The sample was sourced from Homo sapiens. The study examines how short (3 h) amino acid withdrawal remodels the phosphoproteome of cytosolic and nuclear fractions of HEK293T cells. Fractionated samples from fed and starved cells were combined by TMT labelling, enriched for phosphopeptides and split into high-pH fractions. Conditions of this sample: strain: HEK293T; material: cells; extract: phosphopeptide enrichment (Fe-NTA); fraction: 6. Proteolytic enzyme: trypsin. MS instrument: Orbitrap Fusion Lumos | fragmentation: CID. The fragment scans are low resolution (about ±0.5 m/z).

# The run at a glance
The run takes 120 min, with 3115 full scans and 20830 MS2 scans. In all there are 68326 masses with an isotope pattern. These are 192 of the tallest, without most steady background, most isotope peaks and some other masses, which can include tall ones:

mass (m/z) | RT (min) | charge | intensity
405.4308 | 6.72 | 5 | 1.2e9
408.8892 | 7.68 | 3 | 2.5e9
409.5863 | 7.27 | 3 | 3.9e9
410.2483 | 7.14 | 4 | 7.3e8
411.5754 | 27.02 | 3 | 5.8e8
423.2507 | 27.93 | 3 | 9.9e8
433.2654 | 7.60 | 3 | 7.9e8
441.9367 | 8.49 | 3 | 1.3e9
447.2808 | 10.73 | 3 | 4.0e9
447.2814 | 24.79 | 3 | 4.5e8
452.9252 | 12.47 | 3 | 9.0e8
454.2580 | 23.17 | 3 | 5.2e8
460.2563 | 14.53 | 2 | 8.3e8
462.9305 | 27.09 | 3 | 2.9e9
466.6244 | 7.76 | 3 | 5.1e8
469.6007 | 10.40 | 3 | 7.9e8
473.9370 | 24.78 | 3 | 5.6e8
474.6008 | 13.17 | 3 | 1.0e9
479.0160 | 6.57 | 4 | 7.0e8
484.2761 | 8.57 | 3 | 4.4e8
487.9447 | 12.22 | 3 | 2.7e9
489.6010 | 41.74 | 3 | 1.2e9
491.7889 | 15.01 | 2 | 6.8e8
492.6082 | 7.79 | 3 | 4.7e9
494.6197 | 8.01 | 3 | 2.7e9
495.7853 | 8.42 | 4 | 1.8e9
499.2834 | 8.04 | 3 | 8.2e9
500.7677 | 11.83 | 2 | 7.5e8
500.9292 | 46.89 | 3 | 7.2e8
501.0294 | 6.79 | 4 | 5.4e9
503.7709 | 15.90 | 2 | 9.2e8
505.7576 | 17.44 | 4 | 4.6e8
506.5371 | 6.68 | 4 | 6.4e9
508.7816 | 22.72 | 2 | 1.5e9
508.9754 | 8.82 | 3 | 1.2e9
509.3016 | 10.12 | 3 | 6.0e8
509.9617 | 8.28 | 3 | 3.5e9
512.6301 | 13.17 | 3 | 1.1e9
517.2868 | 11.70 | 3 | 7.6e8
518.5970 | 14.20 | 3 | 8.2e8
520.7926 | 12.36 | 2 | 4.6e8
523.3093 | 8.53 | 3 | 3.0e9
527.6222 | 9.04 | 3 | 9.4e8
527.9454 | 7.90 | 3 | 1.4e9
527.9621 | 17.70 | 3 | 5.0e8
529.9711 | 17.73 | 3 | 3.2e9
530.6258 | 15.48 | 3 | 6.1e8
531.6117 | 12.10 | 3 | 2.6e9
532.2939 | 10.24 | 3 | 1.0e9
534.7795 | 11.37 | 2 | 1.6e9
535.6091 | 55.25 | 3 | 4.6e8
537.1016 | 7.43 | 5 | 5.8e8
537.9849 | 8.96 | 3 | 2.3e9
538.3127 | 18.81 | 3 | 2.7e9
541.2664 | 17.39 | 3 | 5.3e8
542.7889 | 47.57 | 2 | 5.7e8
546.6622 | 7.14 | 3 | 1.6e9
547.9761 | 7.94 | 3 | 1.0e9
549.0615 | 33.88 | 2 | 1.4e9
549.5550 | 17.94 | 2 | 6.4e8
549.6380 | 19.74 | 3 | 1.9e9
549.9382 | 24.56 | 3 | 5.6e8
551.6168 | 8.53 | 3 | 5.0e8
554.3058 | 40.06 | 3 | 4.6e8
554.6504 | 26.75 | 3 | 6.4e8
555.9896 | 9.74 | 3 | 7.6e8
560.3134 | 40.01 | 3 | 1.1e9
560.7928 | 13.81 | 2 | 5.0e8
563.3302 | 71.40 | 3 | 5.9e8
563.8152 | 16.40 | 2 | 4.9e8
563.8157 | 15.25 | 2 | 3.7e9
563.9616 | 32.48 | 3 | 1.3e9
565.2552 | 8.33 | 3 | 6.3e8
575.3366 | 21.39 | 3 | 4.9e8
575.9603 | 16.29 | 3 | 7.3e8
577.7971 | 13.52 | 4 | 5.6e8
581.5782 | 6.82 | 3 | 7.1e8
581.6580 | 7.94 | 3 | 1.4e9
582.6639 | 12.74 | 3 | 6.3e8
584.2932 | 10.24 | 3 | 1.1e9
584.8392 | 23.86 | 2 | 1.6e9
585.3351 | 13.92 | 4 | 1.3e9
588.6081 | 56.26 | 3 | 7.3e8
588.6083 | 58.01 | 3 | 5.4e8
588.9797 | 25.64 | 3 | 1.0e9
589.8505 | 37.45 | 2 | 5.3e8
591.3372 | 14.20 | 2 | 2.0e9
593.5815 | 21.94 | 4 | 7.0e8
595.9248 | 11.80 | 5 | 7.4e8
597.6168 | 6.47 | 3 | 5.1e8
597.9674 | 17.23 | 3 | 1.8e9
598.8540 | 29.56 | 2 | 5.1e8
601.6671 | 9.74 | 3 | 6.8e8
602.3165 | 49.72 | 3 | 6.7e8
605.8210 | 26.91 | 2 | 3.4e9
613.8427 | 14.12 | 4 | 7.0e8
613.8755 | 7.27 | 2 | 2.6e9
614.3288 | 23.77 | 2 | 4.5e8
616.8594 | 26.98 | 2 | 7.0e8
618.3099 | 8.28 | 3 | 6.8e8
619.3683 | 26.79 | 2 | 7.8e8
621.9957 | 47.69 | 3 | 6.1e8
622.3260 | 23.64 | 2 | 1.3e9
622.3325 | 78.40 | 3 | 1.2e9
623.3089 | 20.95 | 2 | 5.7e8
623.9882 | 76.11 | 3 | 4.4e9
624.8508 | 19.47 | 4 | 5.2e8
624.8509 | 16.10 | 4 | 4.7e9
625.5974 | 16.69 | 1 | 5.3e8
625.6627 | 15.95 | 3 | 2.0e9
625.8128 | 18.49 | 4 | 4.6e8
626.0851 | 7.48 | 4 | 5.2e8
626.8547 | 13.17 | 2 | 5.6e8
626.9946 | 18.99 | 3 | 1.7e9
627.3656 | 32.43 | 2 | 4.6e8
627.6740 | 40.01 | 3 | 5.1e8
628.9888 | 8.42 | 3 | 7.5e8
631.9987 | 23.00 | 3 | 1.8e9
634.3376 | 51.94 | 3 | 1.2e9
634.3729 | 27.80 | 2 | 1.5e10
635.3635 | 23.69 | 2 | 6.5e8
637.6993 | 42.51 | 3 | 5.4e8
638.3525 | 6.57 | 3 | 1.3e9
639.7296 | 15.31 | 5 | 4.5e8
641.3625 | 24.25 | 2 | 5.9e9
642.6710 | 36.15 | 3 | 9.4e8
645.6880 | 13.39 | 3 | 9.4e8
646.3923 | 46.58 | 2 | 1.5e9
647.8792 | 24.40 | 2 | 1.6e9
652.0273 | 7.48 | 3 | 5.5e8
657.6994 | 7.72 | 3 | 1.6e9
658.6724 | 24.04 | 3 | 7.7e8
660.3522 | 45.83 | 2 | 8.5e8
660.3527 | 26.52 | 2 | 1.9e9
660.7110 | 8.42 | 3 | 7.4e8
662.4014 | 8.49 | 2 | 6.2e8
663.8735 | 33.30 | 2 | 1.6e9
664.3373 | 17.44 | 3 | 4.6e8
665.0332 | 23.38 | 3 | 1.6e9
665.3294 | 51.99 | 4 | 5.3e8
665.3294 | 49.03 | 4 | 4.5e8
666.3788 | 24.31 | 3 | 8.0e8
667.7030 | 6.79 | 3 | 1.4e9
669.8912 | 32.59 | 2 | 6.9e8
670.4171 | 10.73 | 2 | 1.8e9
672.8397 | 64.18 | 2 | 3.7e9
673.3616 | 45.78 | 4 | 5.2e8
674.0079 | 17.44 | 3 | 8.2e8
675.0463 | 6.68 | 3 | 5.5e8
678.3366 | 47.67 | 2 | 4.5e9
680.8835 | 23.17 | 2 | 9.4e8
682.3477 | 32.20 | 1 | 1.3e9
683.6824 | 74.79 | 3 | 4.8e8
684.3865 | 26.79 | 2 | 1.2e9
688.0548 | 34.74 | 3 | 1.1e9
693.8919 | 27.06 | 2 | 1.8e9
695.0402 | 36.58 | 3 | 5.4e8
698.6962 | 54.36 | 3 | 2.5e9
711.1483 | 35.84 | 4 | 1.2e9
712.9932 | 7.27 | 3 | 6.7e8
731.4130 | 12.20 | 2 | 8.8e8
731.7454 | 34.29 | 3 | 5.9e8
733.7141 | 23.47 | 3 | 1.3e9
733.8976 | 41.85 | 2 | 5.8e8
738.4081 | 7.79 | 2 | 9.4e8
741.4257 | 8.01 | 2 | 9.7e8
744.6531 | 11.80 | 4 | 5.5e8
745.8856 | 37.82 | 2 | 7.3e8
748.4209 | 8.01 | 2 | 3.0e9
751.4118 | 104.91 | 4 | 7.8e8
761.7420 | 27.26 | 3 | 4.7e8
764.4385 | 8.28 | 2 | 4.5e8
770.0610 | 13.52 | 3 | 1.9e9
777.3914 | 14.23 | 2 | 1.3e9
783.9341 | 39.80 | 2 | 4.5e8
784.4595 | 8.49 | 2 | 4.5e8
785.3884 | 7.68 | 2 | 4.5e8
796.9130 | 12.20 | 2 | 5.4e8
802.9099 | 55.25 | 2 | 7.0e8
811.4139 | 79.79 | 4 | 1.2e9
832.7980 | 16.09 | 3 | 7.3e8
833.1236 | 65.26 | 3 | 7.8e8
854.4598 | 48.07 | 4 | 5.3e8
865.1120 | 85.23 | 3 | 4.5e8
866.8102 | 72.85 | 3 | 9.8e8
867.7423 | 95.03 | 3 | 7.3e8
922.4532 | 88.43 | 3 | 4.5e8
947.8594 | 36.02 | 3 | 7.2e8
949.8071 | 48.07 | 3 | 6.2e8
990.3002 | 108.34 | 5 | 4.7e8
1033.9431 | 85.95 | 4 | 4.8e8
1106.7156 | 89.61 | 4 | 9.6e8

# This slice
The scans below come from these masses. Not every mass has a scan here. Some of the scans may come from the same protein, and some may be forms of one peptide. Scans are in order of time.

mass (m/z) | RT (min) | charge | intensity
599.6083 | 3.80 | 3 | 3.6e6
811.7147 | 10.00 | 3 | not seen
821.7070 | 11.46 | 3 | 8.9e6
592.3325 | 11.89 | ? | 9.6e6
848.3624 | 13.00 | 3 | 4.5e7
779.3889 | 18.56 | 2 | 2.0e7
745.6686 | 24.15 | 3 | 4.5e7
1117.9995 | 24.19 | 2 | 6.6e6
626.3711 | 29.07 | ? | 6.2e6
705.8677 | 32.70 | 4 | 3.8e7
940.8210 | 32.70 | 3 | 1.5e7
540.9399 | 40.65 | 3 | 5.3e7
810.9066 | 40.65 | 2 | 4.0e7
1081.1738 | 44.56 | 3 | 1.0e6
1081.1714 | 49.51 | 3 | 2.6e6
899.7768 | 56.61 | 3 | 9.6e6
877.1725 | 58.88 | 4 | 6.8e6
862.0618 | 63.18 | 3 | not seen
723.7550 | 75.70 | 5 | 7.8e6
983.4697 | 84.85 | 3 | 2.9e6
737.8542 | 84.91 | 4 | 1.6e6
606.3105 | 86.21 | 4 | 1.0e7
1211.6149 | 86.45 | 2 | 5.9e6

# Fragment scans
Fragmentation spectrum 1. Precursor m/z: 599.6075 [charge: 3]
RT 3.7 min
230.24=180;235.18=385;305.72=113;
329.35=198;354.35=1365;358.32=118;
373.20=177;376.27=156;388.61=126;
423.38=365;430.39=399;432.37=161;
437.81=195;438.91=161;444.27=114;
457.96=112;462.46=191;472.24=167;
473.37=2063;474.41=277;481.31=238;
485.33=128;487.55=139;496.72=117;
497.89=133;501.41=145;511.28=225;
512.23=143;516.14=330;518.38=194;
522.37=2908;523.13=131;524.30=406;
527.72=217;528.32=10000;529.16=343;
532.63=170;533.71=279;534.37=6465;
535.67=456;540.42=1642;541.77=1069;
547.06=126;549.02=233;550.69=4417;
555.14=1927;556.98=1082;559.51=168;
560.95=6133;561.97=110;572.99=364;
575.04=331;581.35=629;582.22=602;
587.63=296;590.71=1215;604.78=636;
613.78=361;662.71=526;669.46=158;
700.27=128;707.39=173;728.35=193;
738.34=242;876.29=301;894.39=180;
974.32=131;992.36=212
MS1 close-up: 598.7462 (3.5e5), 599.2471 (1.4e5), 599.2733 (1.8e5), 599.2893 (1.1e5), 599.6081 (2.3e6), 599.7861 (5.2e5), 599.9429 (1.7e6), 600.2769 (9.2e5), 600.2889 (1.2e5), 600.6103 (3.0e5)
Interpreted peaks:
mz,ion
473.37,y2 +PK[TMT6plex]
354.35,y4(2+) +PH
481.31,y6(2+) +SS[Phospho]
738.34,b5-98
992.36,b7-98
613.78,b9-98(2+)
474.41,y2 isotope
Best candidate: [TMT6plex]-QSHSS[Phospho]SS[Phospho]PHPK[TMT6plex]
ID confidence: more likely than not, 65%
Other contenders: [TMT6plex]-QSHSSS[Phospho]S[Phospho]PHPK[TMT6plex], less likely, 15%; [TMT6plex]-QSHS[Phospho]SSS[Phospho]PHPK[TMT6plex], less likely, 5%; other, less likely, 15%
From: Serine/arginine repetitive matrix protein 2 (SRRM2, Q9UQ35)

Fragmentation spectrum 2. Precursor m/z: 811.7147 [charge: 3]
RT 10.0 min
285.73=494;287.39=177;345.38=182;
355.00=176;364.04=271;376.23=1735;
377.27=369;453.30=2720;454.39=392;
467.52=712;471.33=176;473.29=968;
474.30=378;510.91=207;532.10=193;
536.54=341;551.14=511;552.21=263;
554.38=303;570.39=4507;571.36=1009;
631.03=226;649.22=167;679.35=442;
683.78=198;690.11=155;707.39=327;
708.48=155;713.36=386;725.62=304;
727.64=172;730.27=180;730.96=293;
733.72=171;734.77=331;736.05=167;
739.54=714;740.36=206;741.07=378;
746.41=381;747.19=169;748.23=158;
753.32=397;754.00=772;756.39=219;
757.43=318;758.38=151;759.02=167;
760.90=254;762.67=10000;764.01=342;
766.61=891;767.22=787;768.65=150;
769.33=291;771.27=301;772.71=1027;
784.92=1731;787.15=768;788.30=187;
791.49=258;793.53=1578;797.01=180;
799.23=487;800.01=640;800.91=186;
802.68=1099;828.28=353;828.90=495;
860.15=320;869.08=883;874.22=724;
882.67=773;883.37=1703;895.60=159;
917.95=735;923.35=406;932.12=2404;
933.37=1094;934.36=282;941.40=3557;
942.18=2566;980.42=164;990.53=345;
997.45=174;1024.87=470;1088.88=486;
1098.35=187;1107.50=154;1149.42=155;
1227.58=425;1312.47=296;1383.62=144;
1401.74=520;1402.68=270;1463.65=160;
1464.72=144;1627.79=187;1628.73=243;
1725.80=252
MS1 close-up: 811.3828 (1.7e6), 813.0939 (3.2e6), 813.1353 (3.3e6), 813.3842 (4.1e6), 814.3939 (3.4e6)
Interpreted peaks:
mz,ion
376.23,y1 +K[TMT6plex]
473.29,y2 +P
570.39,y3 +P
285.73,y3(2+)
707.39,y4 +H
933.37,y6 +PE
510.91,y7(2+) +S
554.38,y8(2+) +S
756.39,y12(2+)
800.01,y13(2+) +S
828.28,y14(2+) +G
941.40,y16(2+) +PE
551.14,b3 +[TMT6plex]-GPS[Phospho]
1725.80,b15
932.12,b16(2+) +H
453.30,b3-98
679.35,b5-98
997.45,b9-98
1227.58,b11-98
1401.74,b13-98
1627.79,b15-98
883.37,b16-98(2+)
377.27,y1 isotope
454.39,b3-98 isotope
474.30,y2 isotope
571.36,y3 isotope
708.48,y4 isotope
934.36,y6 isotope
1402.68,b13-98 isotope
Best candidate: [TMT6plex]-GPS[Phospho]PEGSSSTESSPEHPPK[TMT6plex] via the M+1 peak
ID confidence: almost certain, 99%
From: Serine/arginine repetitive matrix protein 2 (SRRM2, Q9UQ35)

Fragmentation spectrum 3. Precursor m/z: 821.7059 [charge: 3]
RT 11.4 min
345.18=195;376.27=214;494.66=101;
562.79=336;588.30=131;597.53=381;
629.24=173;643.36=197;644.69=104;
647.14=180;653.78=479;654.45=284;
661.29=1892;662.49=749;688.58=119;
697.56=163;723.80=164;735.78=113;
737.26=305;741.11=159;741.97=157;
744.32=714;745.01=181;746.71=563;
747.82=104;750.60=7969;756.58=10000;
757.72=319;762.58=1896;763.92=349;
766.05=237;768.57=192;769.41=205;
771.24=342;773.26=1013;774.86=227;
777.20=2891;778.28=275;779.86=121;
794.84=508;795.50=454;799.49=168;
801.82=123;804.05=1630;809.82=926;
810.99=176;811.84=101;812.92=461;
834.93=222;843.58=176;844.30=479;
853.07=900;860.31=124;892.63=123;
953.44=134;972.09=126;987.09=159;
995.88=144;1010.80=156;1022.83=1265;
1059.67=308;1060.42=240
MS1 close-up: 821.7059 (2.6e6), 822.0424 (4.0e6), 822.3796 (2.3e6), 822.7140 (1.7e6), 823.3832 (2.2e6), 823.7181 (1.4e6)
Interpreted peaks:
mz,ion
376.27,y1 +K[TMT6plex]
661.29,y4 +PGM
744.32,b6
562.79,b9(2+) +SRH
774.86,b13(2+)
597.53,b10-98(2+)
653.78,b11-98(2+)
769.41,b14-98(2+)
853.07,b15-98(2+)
809.82,b14-17(2+) or b14-18(2+)
1022.83,y17-18(2+) or y17-17(2+)
662.49,y4 isotope
Best candidate: [TMT6plex]-DGSGTPSRHS[Phospho]LSGSS[Phospho]PGMK[TMT6plex]
ID confidence: about even, 60%
Other contenders: [TMT6plex]-DGSGTPS[Phospho]RHSLSGSS[Phospho]PGMK[TMT6plex], less likely, 15%; [TMT6plex]-DGSGTPSRHSLS[Phospho]GSS[Phospho]PGMK[TMT6plex], less likely, 10%; other, less likely, 15%
From: Serine/arginine repetitive matrix protein 2 (SRRM2, Q9UQ35)

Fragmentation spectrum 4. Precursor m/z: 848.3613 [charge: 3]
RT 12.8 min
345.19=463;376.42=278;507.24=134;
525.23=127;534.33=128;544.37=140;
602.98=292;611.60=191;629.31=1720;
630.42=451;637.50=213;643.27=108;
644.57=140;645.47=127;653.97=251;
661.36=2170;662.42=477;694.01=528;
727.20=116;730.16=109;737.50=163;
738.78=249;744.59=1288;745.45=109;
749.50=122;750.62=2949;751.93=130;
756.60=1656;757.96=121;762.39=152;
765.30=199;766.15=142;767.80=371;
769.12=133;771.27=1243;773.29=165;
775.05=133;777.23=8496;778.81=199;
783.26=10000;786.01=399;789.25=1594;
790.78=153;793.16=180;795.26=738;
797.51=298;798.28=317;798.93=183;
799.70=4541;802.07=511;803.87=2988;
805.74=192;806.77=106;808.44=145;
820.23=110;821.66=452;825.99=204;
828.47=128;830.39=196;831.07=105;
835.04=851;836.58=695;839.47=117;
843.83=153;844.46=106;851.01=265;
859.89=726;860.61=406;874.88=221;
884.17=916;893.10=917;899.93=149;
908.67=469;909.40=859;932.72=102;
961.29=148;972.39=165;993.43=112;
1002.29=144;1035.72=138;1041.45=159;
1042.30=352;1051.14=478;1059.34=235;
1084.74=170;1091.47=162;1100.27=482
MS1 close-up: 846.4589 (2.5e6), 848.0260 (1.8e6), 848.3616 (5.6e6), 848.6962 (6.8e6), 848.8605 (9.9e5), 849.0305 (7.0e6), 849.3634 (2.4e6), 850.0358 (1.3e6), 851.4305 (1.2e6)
Interpreted peaks:
mz,ion
376.42,y1 +K[TMT6plex]
661.36,y4 +PGM
1059.34,y8
738.78,y11(2+) +HS[Phospho]L
909.40,y14(2+) +PSR
1100.27,y18(2+)
345.19,b1 +[TMT6plex]-D
602.98,b9(2+)
767.80,y12-98(2+)
859.89,y14-98(2+)
1051.14,y18-98(2+)
629.31,b5-98
637.50,b10-98(2+)
694.01,b11-98(2+)
777.23,b12-18(2+)
893.10,b15-98(2+)
630.42,b5-98 isotope
662.42,y4 isotope
Best candidate: [TMT6plex]-DGSGT[Phospho]PSRHS[Phospho]LSGSS[Phospho]PGMK[TMT6plex]
ID confidence: about even, 60%
Other contenders: [TMT6plex]-DGS[Phospho]GTPSRHS[Phospho]LSGSS[Phospho]PGMK[TMT6plex], less likely, 15%; [TMT6plex]-DGSGT[Phospho]PSRHSLS[Phospho]GSS[Phospho]PGMK[TMT6plex], less likely, 5%; [TMT6plex]-DGSGT[Phospho]PS[Phospho]RHSLSGSS[Phospho]PGMK[TMT6plex], less likely, 5%
From: Serine/arginine repetitive matrix protein 2 (SRRM2, Q9UQ35)

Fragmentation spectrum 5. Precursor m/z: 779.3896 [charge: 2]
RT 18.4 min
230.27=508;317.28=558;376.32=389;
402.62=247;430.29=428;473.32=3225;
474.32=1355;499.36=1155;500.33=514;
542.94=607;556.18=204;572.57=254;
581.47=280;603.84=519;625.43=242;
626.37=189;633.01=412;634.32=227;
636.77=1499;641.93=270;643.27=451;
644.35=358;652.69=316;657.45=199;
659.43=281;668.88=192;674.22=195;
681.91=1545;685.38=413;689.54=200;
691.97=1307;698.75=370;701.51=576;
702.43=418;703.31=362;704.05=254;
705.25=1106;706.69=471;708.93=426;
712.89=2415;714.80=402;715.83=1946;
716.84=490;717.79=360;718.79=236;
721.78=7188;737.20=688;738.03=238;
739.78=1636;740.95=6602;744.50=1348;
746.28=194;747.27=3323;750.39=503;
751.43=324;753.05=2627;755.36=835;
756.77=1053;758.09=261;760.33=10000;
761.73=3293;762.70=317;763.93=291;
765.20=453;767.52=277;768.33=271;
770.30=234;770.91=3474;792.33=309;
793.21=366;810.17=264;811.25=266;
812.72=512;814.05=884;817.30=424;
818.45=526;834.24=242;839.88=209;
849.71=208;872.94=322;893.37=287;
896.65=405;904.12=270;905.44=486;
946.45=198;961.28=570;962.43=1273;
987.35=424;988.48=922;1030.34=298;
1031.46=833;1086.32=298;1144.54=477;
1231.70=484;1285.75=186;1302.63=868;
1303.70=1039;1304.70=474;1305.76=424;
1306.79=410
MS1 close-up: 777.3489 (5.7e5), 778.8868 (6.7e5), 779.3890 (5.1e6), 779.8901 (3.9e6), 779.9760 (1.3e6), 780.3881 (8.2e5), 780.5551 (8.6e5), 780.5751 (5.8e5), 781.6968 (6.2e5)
Interpreted peaks:
mz,ion
376.32,y1 +K[TMT6plex]
473.32,y2 +P
817.30,y5 +SPC[Carbamidomethyl]
317.28,b1 +[TMT6plex]-S
430.29,b2 +L
499.36,b3-98
643.27,b5-98
987.35,b8-98
474.32,y2 isotope
500.33,b3-98 isotope
Best candidate: [TMT6plex]-SLS[Phospho]GSSPC[Carbamidomethyl]PK[TMT6plex]
ID confidence: more likely than not, 80%
Other contenders: [TMT6plex]-SLSGS[Phospho]SPC[Carbamidomethyl]PK[TMT6plex], less likely, 15%
From: Serine/arginine repetitive matrix protein 2 (SRRM2, Q9UQ35)

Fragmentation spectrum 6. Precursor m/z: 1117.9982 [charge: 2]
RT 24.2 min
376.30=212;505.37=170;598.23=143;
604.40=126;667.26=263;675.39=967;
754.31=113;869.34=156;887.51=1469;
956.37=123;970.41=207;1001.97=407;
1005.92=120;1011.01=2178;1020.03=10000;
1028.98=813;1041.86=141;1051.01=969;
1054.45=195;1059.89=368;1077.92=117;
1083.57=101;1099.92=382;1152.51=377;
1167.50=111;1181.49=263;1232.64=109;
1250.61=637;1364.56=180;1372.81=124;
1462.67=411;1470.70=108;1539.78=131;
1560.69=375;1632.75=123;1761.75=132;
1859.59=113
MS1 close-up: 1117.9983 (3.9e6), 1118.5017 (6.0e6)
Interpreted peaks:
mz,ion
505.37,y2 +EK[TMT6plex]
604.40,y3 +V
675.39,y4 +A
887.51,y6 +PD
1054.45,y7 +S[Phospho]
1181.49,b9
1560.69,b12 +S[Phospho]PD
1372.81,y11-98
1539.78,y12-98
667.26,b5-98
754.31,b6-98
970.41,b8-98
1083.57,b9-98
1250.61,b10-98
1462.67,b12-98
1632.75,b14-98
1761.75,b15-98
Best candidate: [TMT6plex]-SSGHS[Phospho]SSELS[Phospho]PDAVEK[TMT6plex]
ID confidence: highly likely, 85%
Other contenders: other, less likely, 15%
From: Serine/arginine repetitive matrix protein 2 (SRRM2, Q9UQ35)

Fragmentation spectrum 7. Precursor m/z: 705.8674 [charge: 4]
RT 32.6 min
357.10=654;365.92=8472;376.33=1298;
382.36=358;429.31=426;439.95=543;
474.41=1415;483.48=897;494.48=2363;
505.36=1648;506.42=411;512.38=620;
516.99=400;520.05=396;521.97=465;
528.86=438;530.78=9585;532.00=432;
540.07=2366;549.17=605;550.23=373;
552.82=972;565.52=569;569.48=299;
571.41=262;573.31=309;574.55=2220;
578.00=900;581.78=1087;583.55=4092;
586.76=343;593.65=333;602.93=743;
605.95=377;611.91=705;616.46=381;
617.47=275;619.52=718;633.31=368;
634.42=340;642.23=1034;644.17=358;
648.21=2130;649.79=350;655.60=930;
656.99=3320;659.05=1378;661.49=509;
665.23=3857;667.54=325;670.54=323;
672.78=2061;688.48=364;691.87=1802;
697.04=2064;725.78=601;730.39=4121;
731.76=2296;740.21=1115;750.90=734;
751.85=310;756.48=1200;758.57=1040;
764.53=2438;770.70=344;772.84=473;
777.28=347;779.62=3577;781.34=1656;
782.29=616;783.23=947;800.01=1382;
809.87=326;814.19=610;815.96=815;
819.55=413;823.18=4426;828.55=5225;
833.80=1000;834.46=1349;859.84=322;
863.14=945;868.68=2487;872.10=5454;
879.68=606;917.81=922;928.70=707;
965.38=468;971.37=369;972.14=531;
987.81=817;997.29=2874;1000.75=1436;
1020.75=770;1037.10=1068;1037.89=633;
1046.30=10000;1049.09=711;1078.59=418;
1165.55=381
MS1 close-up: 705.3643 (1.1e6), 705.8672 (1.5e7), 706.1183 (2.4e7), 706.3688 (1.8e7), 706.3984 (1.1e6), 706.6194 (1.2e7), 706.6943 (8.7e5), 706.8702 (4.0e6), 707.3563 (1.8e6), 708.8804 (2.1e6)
Interpreted peaks:
mz,ion
376.33,y1 +K[TMT6plex]
505.36,y2 +E
633.31,y3 +Q
730.39,y4 +P
365.92,y4(2+)
494.48,y6(2+) +PC[Carbamidomethyl]
578.00,y7(2+) +S[Phospho]
756.48,y8(2+) +K[TMT6plex]
800.01,y9(2+) +S
828.55,y10(2+) +G
552.82,y10(3+)
872.10,y11(2+) +S
581.78,y11(3+)
429.31,b2 +[TMT6plex]-AQ
781.34,b6
965.38,b8 +PS
1078.59,b9 +L
1165.55,b10 +S
583.55,b10(2+)
655.60,b12(2+) +GS
834.46,b13(2+) +K[TMT6plex]
917.81,b14(2+) +S[Phospho]
1046.30,b16(2+) +PC[Carbamidomethyl]
779.62,y10-98(2+)
823.18,y11-98(2+)
574.55,b10-18(2+)
868.68,b14-98(2+)
997.29,b16-98(2+)
1037.10,b16-18(2+)
764.53,y17(3+) or b6-17
506.42,y2 isotope
782.29,b6 isotope
Best candidate: [TMT6plex]-AQTPPGPSLSGSK[TMT6plex]S[Phospho]PC[Carbamidomethyl]PQEK[TMT6plex]
ID confidence: almost certain, 98%
From: Serine/arginine repetitive matrix protein 2 (SRRM2, Q9UQ35)

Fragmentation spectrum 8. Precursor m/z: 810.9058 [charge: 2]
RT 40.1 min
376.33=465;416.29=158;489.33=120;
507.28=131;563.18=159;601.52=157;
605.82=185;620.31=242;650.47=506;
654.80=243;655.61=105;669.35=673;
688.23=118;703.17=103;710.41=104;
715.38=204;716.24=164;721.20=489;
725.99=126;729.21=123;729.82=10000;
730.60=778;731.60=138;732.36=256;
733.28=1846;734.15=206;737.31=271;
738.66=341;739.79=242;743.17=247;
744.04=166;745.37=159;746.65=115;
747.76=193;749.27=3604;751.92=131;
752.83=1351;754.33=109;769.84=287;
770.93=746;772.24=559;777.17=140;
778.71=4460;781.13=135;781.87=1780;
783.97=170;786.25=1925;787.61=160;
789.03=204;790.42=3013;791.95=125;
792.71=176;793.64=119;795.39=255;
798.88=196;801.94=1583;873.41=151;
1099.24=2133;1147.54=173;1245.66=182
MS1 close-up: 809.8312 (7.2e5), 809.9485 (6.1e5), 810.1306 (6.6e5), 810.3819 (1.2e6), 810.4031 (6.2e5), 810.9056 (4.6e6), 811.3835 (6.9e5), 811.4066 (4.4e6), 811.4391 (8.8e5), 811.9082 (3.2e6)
Interpreted peaks:
mz,ion
376.33,y1 +K[TMT6plex]
733.28,y4 +PM[Oxidation]L
650.47,b4
721.20,b5 +A
715.38,y4-18
790.42,b6-98
1147.54,b9-98
801.94,precursor-18(2+)
734.15,y4 isotope
Best candidate: [TMT6plex]-GEFSAS[Phospho]PM[Oxidation]LK[TMT6plex]
ID confidence: almost certain, 99%
From: Serine/arginine repetitive matrix protein 2 (SRRM2, Q9UQ35)

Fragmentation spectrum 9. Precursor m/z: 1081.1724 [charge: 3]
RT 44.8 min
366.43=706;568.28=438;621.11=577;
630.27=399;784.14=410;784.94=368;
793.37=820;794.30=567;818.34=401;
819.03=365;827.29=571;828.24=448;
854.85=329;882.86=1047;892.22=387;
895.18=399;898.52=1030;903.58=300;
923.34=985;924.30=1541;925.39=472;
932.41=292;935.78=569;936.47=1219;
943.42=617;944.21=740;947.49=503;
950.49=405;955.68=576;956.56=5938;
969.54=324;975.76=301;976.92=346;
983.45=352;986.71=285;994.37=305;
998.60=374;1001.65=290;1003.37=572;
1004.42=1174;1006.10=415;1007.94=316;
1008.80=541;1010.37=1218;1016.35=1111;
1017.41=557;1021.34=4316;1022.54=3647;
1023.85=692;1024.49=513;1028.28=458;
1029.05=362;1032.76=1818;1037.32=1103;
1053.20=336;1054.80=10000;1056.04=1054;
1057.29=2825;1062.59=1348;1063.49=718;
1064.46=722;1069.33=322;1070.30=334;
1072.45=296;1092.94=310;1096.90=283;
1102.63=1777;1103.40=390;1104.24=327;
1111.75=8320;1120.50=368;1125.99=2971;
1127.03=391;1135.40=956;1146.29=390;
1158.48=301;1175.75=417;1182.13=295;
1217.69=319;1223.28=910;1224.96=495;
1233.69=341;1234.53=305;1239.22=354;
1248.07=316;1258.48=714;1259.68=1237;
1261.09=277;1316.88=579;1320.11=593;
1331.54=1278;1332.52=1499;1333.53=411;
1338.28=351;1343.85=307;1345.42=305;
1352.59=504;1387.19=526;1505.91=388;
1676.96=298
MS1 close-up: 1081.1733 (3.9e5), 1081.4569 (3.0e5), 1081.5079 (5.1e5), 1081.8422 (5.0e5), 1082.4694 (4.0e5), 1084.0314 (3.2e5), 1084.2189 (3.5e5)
Interpreted peaks:
mz,ion
924.30,y8
1021.34,y9 +P
1135.40,y10 +N
1331.54,y12 +PV
943.42,y17(2+)
1224.96,y22(2+)
793.37,b6
923.34,y9-98
1037.32,y10-98
1233.69,y12-98
1332.52,y25-98(2+)
955.68,b17-98(2+)
882.86,b15-17(2+) or b15-18(2+)
1004.42,b17(2+) or y9-17
925.39,y8 isotope
Best candidate: [TMT6plex]-HGGSPQPLATT[Phospho]PLSQEPVNPPSEAS[Phospho]PTR
ID confidence: about even, 60%
Other contenders: [TMT6plex]-HGGSPQPLATTPLS[Phospho]QEPVNPPSEAS[Phospho]PTR, less likely, 15%; [TMT6plex]-HGGSPQPLATT[Phospho]PLSQEPVNPPSEASPT[Phospho]R, less likely, 5%; [TMT6plex]-HGGSPQPLATT[Phospho]PLSQEPVNPPS[Phospho]EASPTR, less likely, 5%; other, less likely, 15%
From: Serine/arginine repetitive matrix protein 2 (SRRM2, Q9UQ35)

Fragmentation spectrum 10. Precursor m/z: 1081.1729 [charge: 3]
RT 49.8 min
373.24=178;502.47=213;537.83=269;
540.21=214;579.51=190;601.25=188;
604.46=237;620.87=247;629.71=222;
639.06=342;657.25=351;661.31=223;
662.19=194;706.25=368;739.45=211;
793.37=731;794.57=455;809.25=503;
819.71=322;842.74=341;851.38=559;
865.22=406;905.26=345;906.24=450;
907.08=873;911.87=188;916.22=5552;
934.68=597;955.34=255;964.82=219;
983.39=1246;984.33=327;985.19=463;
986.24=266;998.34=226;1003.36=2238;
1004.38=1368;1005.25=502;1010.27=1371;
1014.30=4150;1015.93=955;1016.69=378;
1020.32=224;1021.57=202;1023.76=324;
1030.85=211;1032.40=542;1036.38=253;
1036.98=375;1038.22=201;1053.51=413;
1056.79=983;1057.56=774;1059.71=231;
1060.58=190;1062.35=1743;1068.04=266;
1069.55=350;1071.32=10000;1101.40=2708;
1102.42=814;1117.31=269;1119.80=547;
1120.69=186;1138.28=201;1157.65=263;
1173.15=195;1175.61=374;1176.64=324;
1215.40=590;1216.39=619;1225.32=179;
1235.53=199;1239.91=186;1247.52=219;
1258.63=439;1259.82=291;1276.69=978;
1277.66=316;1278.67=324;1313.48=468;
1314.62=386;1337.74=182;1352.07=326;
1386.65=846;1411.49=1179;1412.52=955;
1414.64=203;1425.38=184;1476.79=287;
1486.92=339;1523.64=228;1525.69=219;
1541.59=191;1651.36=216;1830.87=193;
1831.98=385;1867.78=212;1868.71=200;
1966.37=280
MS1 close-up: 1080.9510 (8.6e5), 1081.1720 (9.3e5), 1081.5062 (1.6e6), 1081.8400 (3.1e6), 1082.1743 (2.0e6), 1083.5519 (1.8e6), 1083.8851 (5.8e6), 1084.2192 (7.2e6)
Interpreted peaks:
mz,ion
540.21,y4
1101.40,y9
1215.40,y10 +N
1411.49,y12 +PV
706.25,y12(2+)
983.39,y17(2+)
793.37,b6
537.83,b9(2+) +PLA
1175.61,b10 +T
1276.69,b11 +T
1486.92,b13 +PL
851.38,b15(2+) +SQ
1830.87,b16 +E
916.22,b16(2+)
1014.30,b18(2+) +PV
1071.32,b19(2+) +N
809.25,y7-98
906.24,y8-98
1003.36,y9-98
1313.48,y12-98
657.25,y12-98(2+)
1523.64,y13-17
1867.78,y17-98
1157.65,b10-18
1258.63,b11-18
1386.65,b25-98(2+)
907.08,b16-18(2+) or y7
1062.35,b19-18(2+) or b19-17(2+)
1102.42,y9 isotope
1259.82,b11-18 isotope
1277.66,b11 isotope
1314.62,y12-98 isotope
1412.52,y12 isotope
Best candidate: [TMT6plex]-HGGSPQPLATTPLSQEPVNPPS[Phospho]EAS[Phospho]PTR
ID confidence: highly likely, 90%
From: Serine/arginine repetitive matrix protein 2 (SRRM2, Q9UQ35)

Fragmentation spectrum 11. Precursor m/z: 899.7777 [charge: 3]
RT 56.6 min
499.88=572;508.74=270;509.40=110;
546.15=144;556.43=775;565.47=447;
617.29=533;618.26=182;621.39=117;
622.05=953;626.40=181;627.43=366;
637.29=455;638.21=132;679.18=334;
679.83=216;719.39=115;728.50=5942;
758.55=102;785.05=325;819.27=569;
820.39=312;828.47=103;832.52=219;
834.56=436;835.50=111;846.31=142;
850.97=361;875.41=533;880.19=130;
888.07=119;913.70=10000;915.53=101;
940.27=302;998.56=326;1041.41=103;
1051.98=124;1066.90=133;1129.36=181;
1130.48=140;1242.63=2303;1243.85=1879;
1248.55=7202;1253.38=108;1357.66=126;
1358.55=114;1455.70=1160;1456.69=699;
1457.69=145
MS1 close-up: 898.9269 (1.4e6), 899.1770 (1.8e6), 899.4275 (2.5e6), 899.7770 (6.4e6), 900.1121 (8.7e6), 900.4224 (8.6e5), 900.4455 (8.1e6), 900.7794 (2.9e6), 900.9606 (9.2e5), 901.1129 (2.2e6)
Interpreted peaks:
mz,ion
819.27,y7
1455.70,y13
728.50,y13(2+)
785.05,y14(2+) +L
617.29,b4
1242.63,b10
1248.55,b21(2+)
1357.66,y13-98
679.18,y13-98(2+)
832.52,y15-18(2+)
998.56,b8-18
622.05,b10(2+) or y11-18(2+)
618.26,b4 isotope
820.39,y7 isotope
1456.69,y13 isotope
Best candidate: [TMT6plex]-MGQAPSQSLLPPAQDQPRS[Phospho]PVPS
ID confidence: highly likely, 85%
Other contenders: other, less likely, 15%
From: Serine/arginine repetitive matrix protein 2 (SRRM2, Q9UQ35)

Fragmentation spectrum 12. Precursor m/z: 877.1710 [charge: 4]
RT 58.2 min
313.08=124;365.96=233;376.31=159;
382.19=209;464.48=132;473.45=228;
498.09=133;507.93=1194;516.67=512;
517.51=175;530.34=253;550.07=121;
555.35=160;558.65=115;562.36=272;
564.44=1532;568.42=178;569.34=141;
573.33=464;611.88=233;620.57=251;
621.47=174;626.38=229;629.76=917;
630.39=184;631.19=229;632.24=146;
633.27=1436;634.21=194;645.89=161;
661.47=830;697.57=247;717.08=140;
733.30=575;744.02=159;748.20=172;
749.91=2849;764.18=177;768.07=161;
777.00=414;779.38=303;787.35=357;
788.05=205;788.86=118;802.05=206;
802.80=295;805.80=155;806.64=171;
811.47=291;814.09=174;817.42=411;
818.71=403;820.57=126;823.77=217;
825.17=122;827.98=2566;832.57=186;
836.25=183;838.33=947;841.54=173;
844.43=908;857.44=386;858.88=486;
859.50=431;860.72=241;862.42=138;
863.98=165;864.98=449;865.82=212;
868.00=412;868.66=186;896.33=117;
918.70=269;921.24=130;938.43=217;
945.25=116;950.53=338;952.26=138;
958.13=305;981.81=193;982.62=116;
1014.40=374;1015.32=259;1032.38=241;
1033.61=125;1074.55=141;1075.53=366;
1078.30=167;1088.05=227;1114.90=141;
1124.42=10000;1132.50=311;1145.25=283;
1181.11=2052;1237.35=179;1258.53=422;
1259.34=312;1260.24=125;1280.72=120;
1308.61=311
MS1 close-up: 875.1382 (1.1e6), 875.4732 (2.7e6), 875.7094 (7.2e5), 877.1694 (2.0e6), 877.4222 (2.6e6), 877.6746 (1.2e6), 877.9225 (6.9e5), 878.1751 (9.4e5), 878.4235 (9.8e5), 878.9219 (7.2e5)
Interpreted peaks:
mz,ion
661.47,y17(3+)
1124.42,y20(2+) +PPA
749.91,y20(3+)
562.36,b3 +[TMT6plex]-M[Oxidation]GQ
633.27,b4 +A
817.42,b6 +PS
1032.38,b8 +QS
1258.53,b10 +LL
629.76,b10(2+)
1014.40,b8-18
634.21,b4 isotope
1015.32,b8-18 isotope
1259.34,b10 isotope
Best candidate: [TMT6plex]-M[Oxidation]GQAPSQSLLPPAQDQPRSPVPSAFS[Phospho]DQSR via the M+1 peak
ID confidence: less likely, 25%
Other contenders: [TMT6plex]-M[Oxidation]GQAPSQSLLPPAQDQPRS[Phospho]PVPSAFSDQSR via the M+1 peak, less likely, 20%; [TMT6plex]-M[Oxidation]GQAPSQSLLPPAQDQPRSPVPSAFSDQS[Phospho]R via the M+1 peak, less likely, 20%; [TMT6plex]-M[Oxidation]GQAPSQSLLPPAQDQPRSPVPS[Phospho]AFSDQSR via the M+1 peak, less likely, 15%; other, less likely, 20%
From: Serine/arginine repetitive matrix protein 2 (SRRM2, Q9UQ35), if the peptide is right

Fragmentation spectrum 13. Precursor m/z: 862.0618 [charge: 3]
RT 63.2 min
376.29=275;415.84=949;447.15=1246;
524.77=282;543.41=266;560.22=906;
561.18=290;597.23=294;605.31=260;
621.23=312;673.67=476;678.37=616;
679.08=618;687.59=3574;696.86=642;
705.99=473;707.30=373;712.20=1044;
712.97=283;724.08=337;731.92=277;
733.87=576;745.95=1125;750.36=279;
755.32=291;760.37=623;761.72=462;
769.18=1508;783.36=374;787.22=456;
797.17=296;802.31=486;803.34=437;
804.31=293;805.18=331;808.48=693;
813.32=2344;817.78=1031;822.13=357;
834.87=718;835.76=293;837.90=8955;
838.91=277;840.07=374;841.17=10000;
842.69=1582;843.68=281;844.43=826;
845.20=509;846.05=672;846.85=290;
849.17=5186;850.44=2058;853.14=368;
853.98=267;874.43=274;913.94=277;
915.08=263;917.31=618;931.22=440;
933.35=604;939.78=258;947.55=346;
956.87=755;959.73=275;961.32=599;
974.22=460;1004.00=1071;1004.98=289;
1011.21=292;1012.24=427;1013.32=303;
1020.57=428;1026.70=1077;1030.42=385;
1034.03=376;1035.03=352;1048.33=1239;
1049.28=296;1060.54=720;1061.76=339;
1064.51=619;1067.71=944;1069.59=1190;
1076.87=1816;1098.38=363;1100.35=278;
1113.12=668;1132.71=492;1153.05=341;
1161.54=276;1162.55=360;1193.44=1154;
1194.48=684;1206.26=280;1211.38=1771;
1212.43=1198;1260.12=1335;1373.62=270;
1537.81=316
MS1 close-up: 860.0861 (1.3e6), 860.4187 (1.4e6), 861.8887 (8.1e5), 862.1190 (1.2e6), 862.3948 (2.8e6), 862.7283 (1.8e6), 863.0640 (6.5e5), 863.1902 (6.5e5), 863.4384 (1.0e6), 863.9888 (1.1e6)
Interpreted peaks:
mz,ion
447.15,y4
560.22,y5 +L
760.37,y7 +SL
1373.62,y13
687.59,y13(2+)
769.18,y14(2+) +Y
707.30,b4
961.32,b6 +S[Phospho]S
1048.33,b7 +S
1211.38,b8 +Y
1069.59,b17(2+)
1193.44,b8-18
745.95,b11-18(2+)
1004.00,b16-18(2+)
561.18,y5 isotope
1049.28,b7 isotope
1194.48,b8-18 isotope
1212.43,b8 isotope
Best candidate: [TMT6plex]-FQSDS[Phospho]SSYPTVDSNSLLGQSR
ID confidence: about even, 50%
Other contenders: [TMT6plex]-FQSDSS[Phospho]SYPTVDSNSLLGQSR, less likely, 30%; [TMT6plex]-FQS[Phospho]DSSSYPTVDSNSLLGQSR, less likely, 15%; [TMT6plex]-FQSDSSS[Phospho]YPTVDSNSLLGQSR, less likely, 10%
From: Serine/arginine repetitive matrix protein 2 (SRRM2, Q9UQ35)

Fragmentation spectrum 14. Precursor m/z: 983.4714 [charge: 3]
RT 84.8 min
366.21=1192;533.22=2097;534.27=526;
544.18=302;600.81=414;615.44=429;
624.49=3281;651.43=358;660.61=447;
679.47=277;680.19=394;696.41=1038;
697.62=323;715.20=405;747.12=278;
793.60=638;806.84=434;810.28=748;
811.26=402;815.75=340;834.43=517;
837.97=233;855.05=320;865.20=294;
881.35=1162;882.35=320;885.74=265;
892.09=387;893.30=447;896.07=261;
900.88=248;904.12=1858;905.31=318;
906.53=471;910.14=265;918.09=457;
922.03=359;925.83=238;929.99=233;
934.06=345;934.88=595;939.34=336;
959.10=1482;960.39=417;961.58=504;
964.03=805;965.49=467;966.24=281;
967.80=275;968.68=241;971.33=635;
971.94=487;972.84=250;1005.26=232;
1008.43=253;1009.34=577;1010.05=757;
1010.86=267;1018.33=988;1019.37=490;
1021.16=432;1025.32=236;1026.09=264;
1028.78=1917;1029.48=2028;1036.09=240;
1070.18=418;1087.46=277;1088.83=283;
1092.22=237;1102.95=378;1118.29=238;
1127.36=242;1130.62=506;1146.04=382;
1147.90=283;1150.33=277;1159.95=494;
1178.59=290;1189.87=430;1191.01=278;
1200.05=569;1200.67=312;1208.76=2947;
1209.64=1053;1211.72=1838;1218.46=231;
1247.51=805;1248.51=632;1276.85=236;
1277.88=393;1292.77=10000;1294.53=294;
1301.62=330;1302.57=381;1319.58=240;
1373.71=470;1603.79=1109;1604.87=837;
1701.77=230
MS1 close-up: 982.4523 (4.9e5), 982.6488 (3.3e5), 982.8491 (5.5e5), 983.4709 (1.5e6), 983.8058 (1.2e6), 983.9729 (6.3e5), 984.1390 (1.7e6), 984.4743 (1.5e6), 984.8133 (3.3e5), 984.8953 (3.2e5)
Interpreted peaks:
mz,ion
533.22,y5
696.41,y6 +Y
810.28,y7 +N
881.35,y8 +A
1247.51,y12
624.49,y12(2+)
834.43,b6
1701.77,b15
1208.76,b22(2+)
1087.46,b9-98
1200.67,b10-98
1301.62,b11-98
1603.79,b15-98
534.27,y5 isotope
811.26,y7 isotope
1248.51,y12 isotope
1604.87,b15-98 isotope
Best candidate: [TMT6plex]-T[Phospho]PAALAALS[Phospho]LTGSGTPPTAANYPSSSR
ID confidence: highly likely, 85%
Other contenders: [TMT6plex]-T[Phospho]PAALAALSLTGSGT[Phospho]PPTAANYPSSSR, less likely, 5%
From: Serine/arginine repetitive matrix protein 2 (SRRM2, Q9UQ35)

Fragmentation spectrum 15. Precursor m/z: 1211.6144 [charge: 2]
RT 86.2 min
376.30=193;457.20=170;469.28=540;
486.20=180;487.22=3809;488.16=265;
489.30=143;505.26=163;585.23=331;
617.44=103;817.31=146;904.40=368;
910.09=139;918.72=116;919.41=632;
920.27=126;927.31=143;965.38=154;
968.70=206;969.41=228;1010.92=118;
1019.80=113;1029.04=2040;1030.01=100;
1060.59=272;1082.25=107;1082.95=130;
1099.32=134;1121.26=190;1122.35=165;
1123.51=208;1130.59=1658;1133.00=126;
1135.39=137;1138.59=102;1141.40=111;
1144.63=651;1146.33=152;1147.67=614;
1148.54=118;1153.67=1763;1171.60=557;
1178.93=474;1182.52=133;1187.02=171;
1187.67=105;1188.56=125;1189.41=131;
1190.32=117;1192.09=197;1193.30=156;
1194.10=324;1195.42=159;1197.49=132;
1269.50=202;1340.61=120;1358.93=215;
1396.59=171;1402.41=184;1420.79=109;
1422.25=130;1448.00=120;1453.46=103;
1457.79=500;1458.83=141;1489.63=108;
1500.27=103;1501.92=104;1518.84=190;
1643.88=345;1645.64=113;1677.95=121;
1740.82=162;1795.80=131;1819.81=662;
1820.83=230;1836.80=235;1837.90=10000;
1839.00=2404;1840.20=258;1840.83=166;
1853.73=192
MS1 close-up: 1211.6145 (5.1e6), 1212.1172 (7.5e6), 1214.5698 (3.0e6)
Interpreted peaks:
mz,ion
904.40,y6
1060.59,y8 +GV
1457.79,y11 +SYF
1643.88,y13 +GE
1837.90,y15 +PP
919.41,y15(2+)
585.23,b3 +[TMT6plex]-SST[Phospho]
1819.81,y15-18
487.22,b3-98
488.16,b3-98 isotope
1458.83,y11 isotope
1839.00,y15 isotope
Best candidate: [TMT6plex]-SST[Phospho]PPGESYFGVSSLQLK[TMT6plex]
ID confidence: about even, 40%
Other contenders: [TMT6plex]-S[Phospho]STPPGESYFGVSSLQLK[TMT6plex], less likely, 35%; [TMT6plex]-SS[Phospho]TPPGESYFGVSSLQLK[TMT6plex], less likely, 25%
From: Serine/arginine repetitive matrix protein 2 (SRRM2, Q9UQ35)

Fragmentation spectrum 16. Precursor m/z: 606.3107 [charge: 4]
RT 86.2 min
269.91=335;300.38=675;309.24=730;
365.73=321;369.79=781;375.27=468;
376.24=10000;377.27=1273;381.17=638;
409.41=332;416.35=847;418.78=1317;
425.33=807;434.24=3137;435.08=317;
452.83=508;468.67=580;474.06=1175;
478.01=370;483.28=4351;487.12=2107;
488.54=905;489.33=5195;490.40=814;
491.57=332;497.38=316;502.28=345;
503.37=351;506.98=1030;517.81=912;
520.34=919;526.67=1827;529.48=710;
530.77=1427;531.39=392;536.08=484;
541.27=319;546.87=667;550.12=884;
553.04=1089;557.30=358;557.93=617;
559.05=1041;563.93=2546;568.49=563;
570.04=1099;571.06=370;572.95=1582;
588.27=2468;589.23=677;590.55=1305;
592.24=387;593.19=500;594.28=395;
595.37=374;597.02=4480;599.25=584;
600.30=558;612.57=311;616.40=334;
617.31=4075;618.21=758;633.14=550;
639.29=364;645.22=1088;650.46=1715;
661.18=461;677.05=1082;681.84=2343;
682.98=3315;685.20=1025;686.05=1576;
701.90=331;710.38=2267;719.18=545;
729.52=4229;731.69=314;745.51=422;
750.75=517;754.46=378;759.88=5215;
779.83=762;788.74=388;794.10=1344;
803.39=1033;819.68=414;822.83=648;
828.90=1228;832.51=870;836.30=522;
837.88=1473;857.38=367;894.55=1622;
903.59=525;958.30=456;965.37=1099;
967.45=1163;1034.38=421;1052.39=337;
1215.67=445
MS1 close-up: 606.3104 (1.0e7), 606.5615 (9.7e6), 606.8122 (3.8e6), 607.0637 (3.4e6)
Interpreted peaks:
mz,ion
376.24,y1 +K[TMT6plex]
489.33,y2 +L
617.31,y3 +Q
530.77,y8(2+)
686.05,y10(2+) +YF
729.52,y11(2+) +S
794.10,y12(2+) +E
836.30,b6
965.37,b7 +E
483.28,b7(2+)
1052.39,b8 +S
681.84,b10(2+) +YF
710.38,b11(2+) +G
759.88,b12(2+) +V
803.39,b13(2+) +S
967.45,b16(2+) +SLQ
677.05,y10-18(2+)
487.12,b3-98
1034.38,b8-18
754.46,b13-98(2+)
837.88,b14-18(2+)
894.55,b15-18(2+)
377.27,y1 isotope
490.40,y2 isotope
618.21,y3 isotope
Best candidate: [TMT6plex]-SST[Phospho]PPGESYFGVSSLQLK[TMT6plex]
ID confidence: about even, 60%
Other contenders: [TMT6plex]-SS[Phospho]TPPGESYFGVSSLQLK[TMT6plex], less likely, 30%; [TMT6plex]-S[Phospho]STPPGESYFGVSSLQLK[TMT6plex], less likely, 10%
From: Serine/arginine repetitive matrix protein 2 (SRRM2, Q9UQ35)

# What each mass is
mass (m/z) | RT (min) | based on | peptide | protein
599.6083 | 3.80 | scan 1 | [TMT6plex]-QSHSS[Phospho]SS[Phospho]PHPK[TMT6plex] (site uncertain) | SRRM2
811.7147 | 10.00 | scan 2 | [TMT6plex]-GPS[Phospho]PEGSSSTESSPEHPPK[TMT6plex] via the M+1 peak | SRRM2
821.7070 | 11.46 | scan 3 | [TMT6plex]-DGSGTPSRHS[Phospho]LSGSS[Phospho]PGMK[TMT6plex] (site uncertain) | SRRM2
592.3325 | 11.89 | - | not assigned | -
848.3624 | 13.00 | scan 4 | [TMT6plex]-DGSGT[Phospho]PSRHS[Phospho]LSGSS[Phospho]PGMK[TMT6plex] (site uncertain) | SRRM2
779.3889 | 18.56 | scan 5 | [TMT6plex]-SLS[Phospho]GSSPC[Carbamidomethyl]PK[TMT6plex] (site uncertain) | SRRM2
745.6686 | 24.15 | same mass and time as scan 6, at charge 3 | [TMT6plex]-SSGHS[Phospho]SSELS[Phospho]PDAVEK[TMT6plex] | SRRM2
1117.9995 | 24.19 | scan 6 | [TMT6plex]-SSGHS[Phospho]SSELS[Phospho]PDAVEK[TMT6plex] | SRRM2
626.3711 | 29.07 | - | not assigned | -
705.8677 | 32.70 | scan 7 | [TMT6plex]-AQTPPGPSLSGSK[TMT6plex]S[Phospho]PC[Carbamidomethyl]PQEK[TMT6plex] | SRRM2
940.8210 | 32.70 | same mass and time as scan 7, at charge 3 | [TMT6plex]-AQTPPGPSLSGSK[TMT6plex]S[Phospho]PC[Carbamidomethyl]PQEK[TMT6plex] | SRRM2
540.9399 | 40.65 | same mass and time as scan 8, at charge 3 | [TMT6plex]-GEFSAS[Phospho]PM[Oxidation]LK[TMT6plex] | SRRM2
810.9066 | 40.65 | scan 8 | [TMT6plex]-GEFSAS[Phospho]PM[Oxidation]LK[TMT6plex] | SRRM2
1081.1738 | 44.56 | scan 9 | [TMT6plex]-HGGSPQPLATT[Phospho]PLSQEPVNPPSEAS[Phospho]PTR (site uncertain) | SRRM2
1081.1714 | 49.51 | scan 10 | [TMT6plex]-HGGSPQPLATTPLSQEPVNPPS[Phospho]EAS[Phospho]PTR | SRRM2
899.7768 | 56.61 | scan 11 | [TMT6plex]-MGQAPSQSLLPPAQDQPRS[Phospho]PVPS | SRRM2
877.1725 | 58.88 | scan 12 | [TMT6plex]-M[Oxidation]GQAPSQSLLPPAQDQPRSPVPSAFS[Phospho]DQSR via the M+1 peak (only a guess) | SRRM2, if the peptide is right
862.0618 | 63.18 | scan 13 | [TMT6plex]-FQSDS[Phospho]SSYPTVDSNSLLGQSR (site uncertain) | SRRM2
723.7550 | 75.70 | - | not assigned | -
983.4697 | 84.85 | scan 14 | [TMT6plex]-T[Phospho]PAALAALS[Phospho]LTGSGTPPTAANYPSSSR (site uncertain) | SRRM2
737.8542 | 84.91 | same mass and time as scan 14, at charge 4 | [TMT6plex]-T[Phospho]PAALAALS[Phospho]LTGSGTPPTAANYPSSSR (site uncertain) | SRRM2
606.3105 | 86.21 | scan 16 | [TMT6plex]-SST[Phospho]PPGESYFGVSSLQLK[TMT6plex] (site uncertain) | SRRM2
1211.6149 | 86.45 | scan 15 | [TMT6plex]-SST[Phospho]PPGESYFGVSSLQLK[TMT6plex] (site uncertain) | SRRM2

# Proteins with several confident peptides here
- Scans 1, 2, 3, 4, 5, 6, 7, 8, 9, 10, 11, 13, 14, 15 and 16: 12 peptides of Serine/arginine repetitive matrix protein 2 (SRRM2, Q9UQ35). These scans cover residues 374-401, 778-787, 833-843, 1001-1020, 1041-1058, 1119-1128, 1138-1158, 1378-1393, 1449-1467, 1646-1664, 2302-2328 and 2431-2453 of its 2752 residues. Scan 12 may belong here too.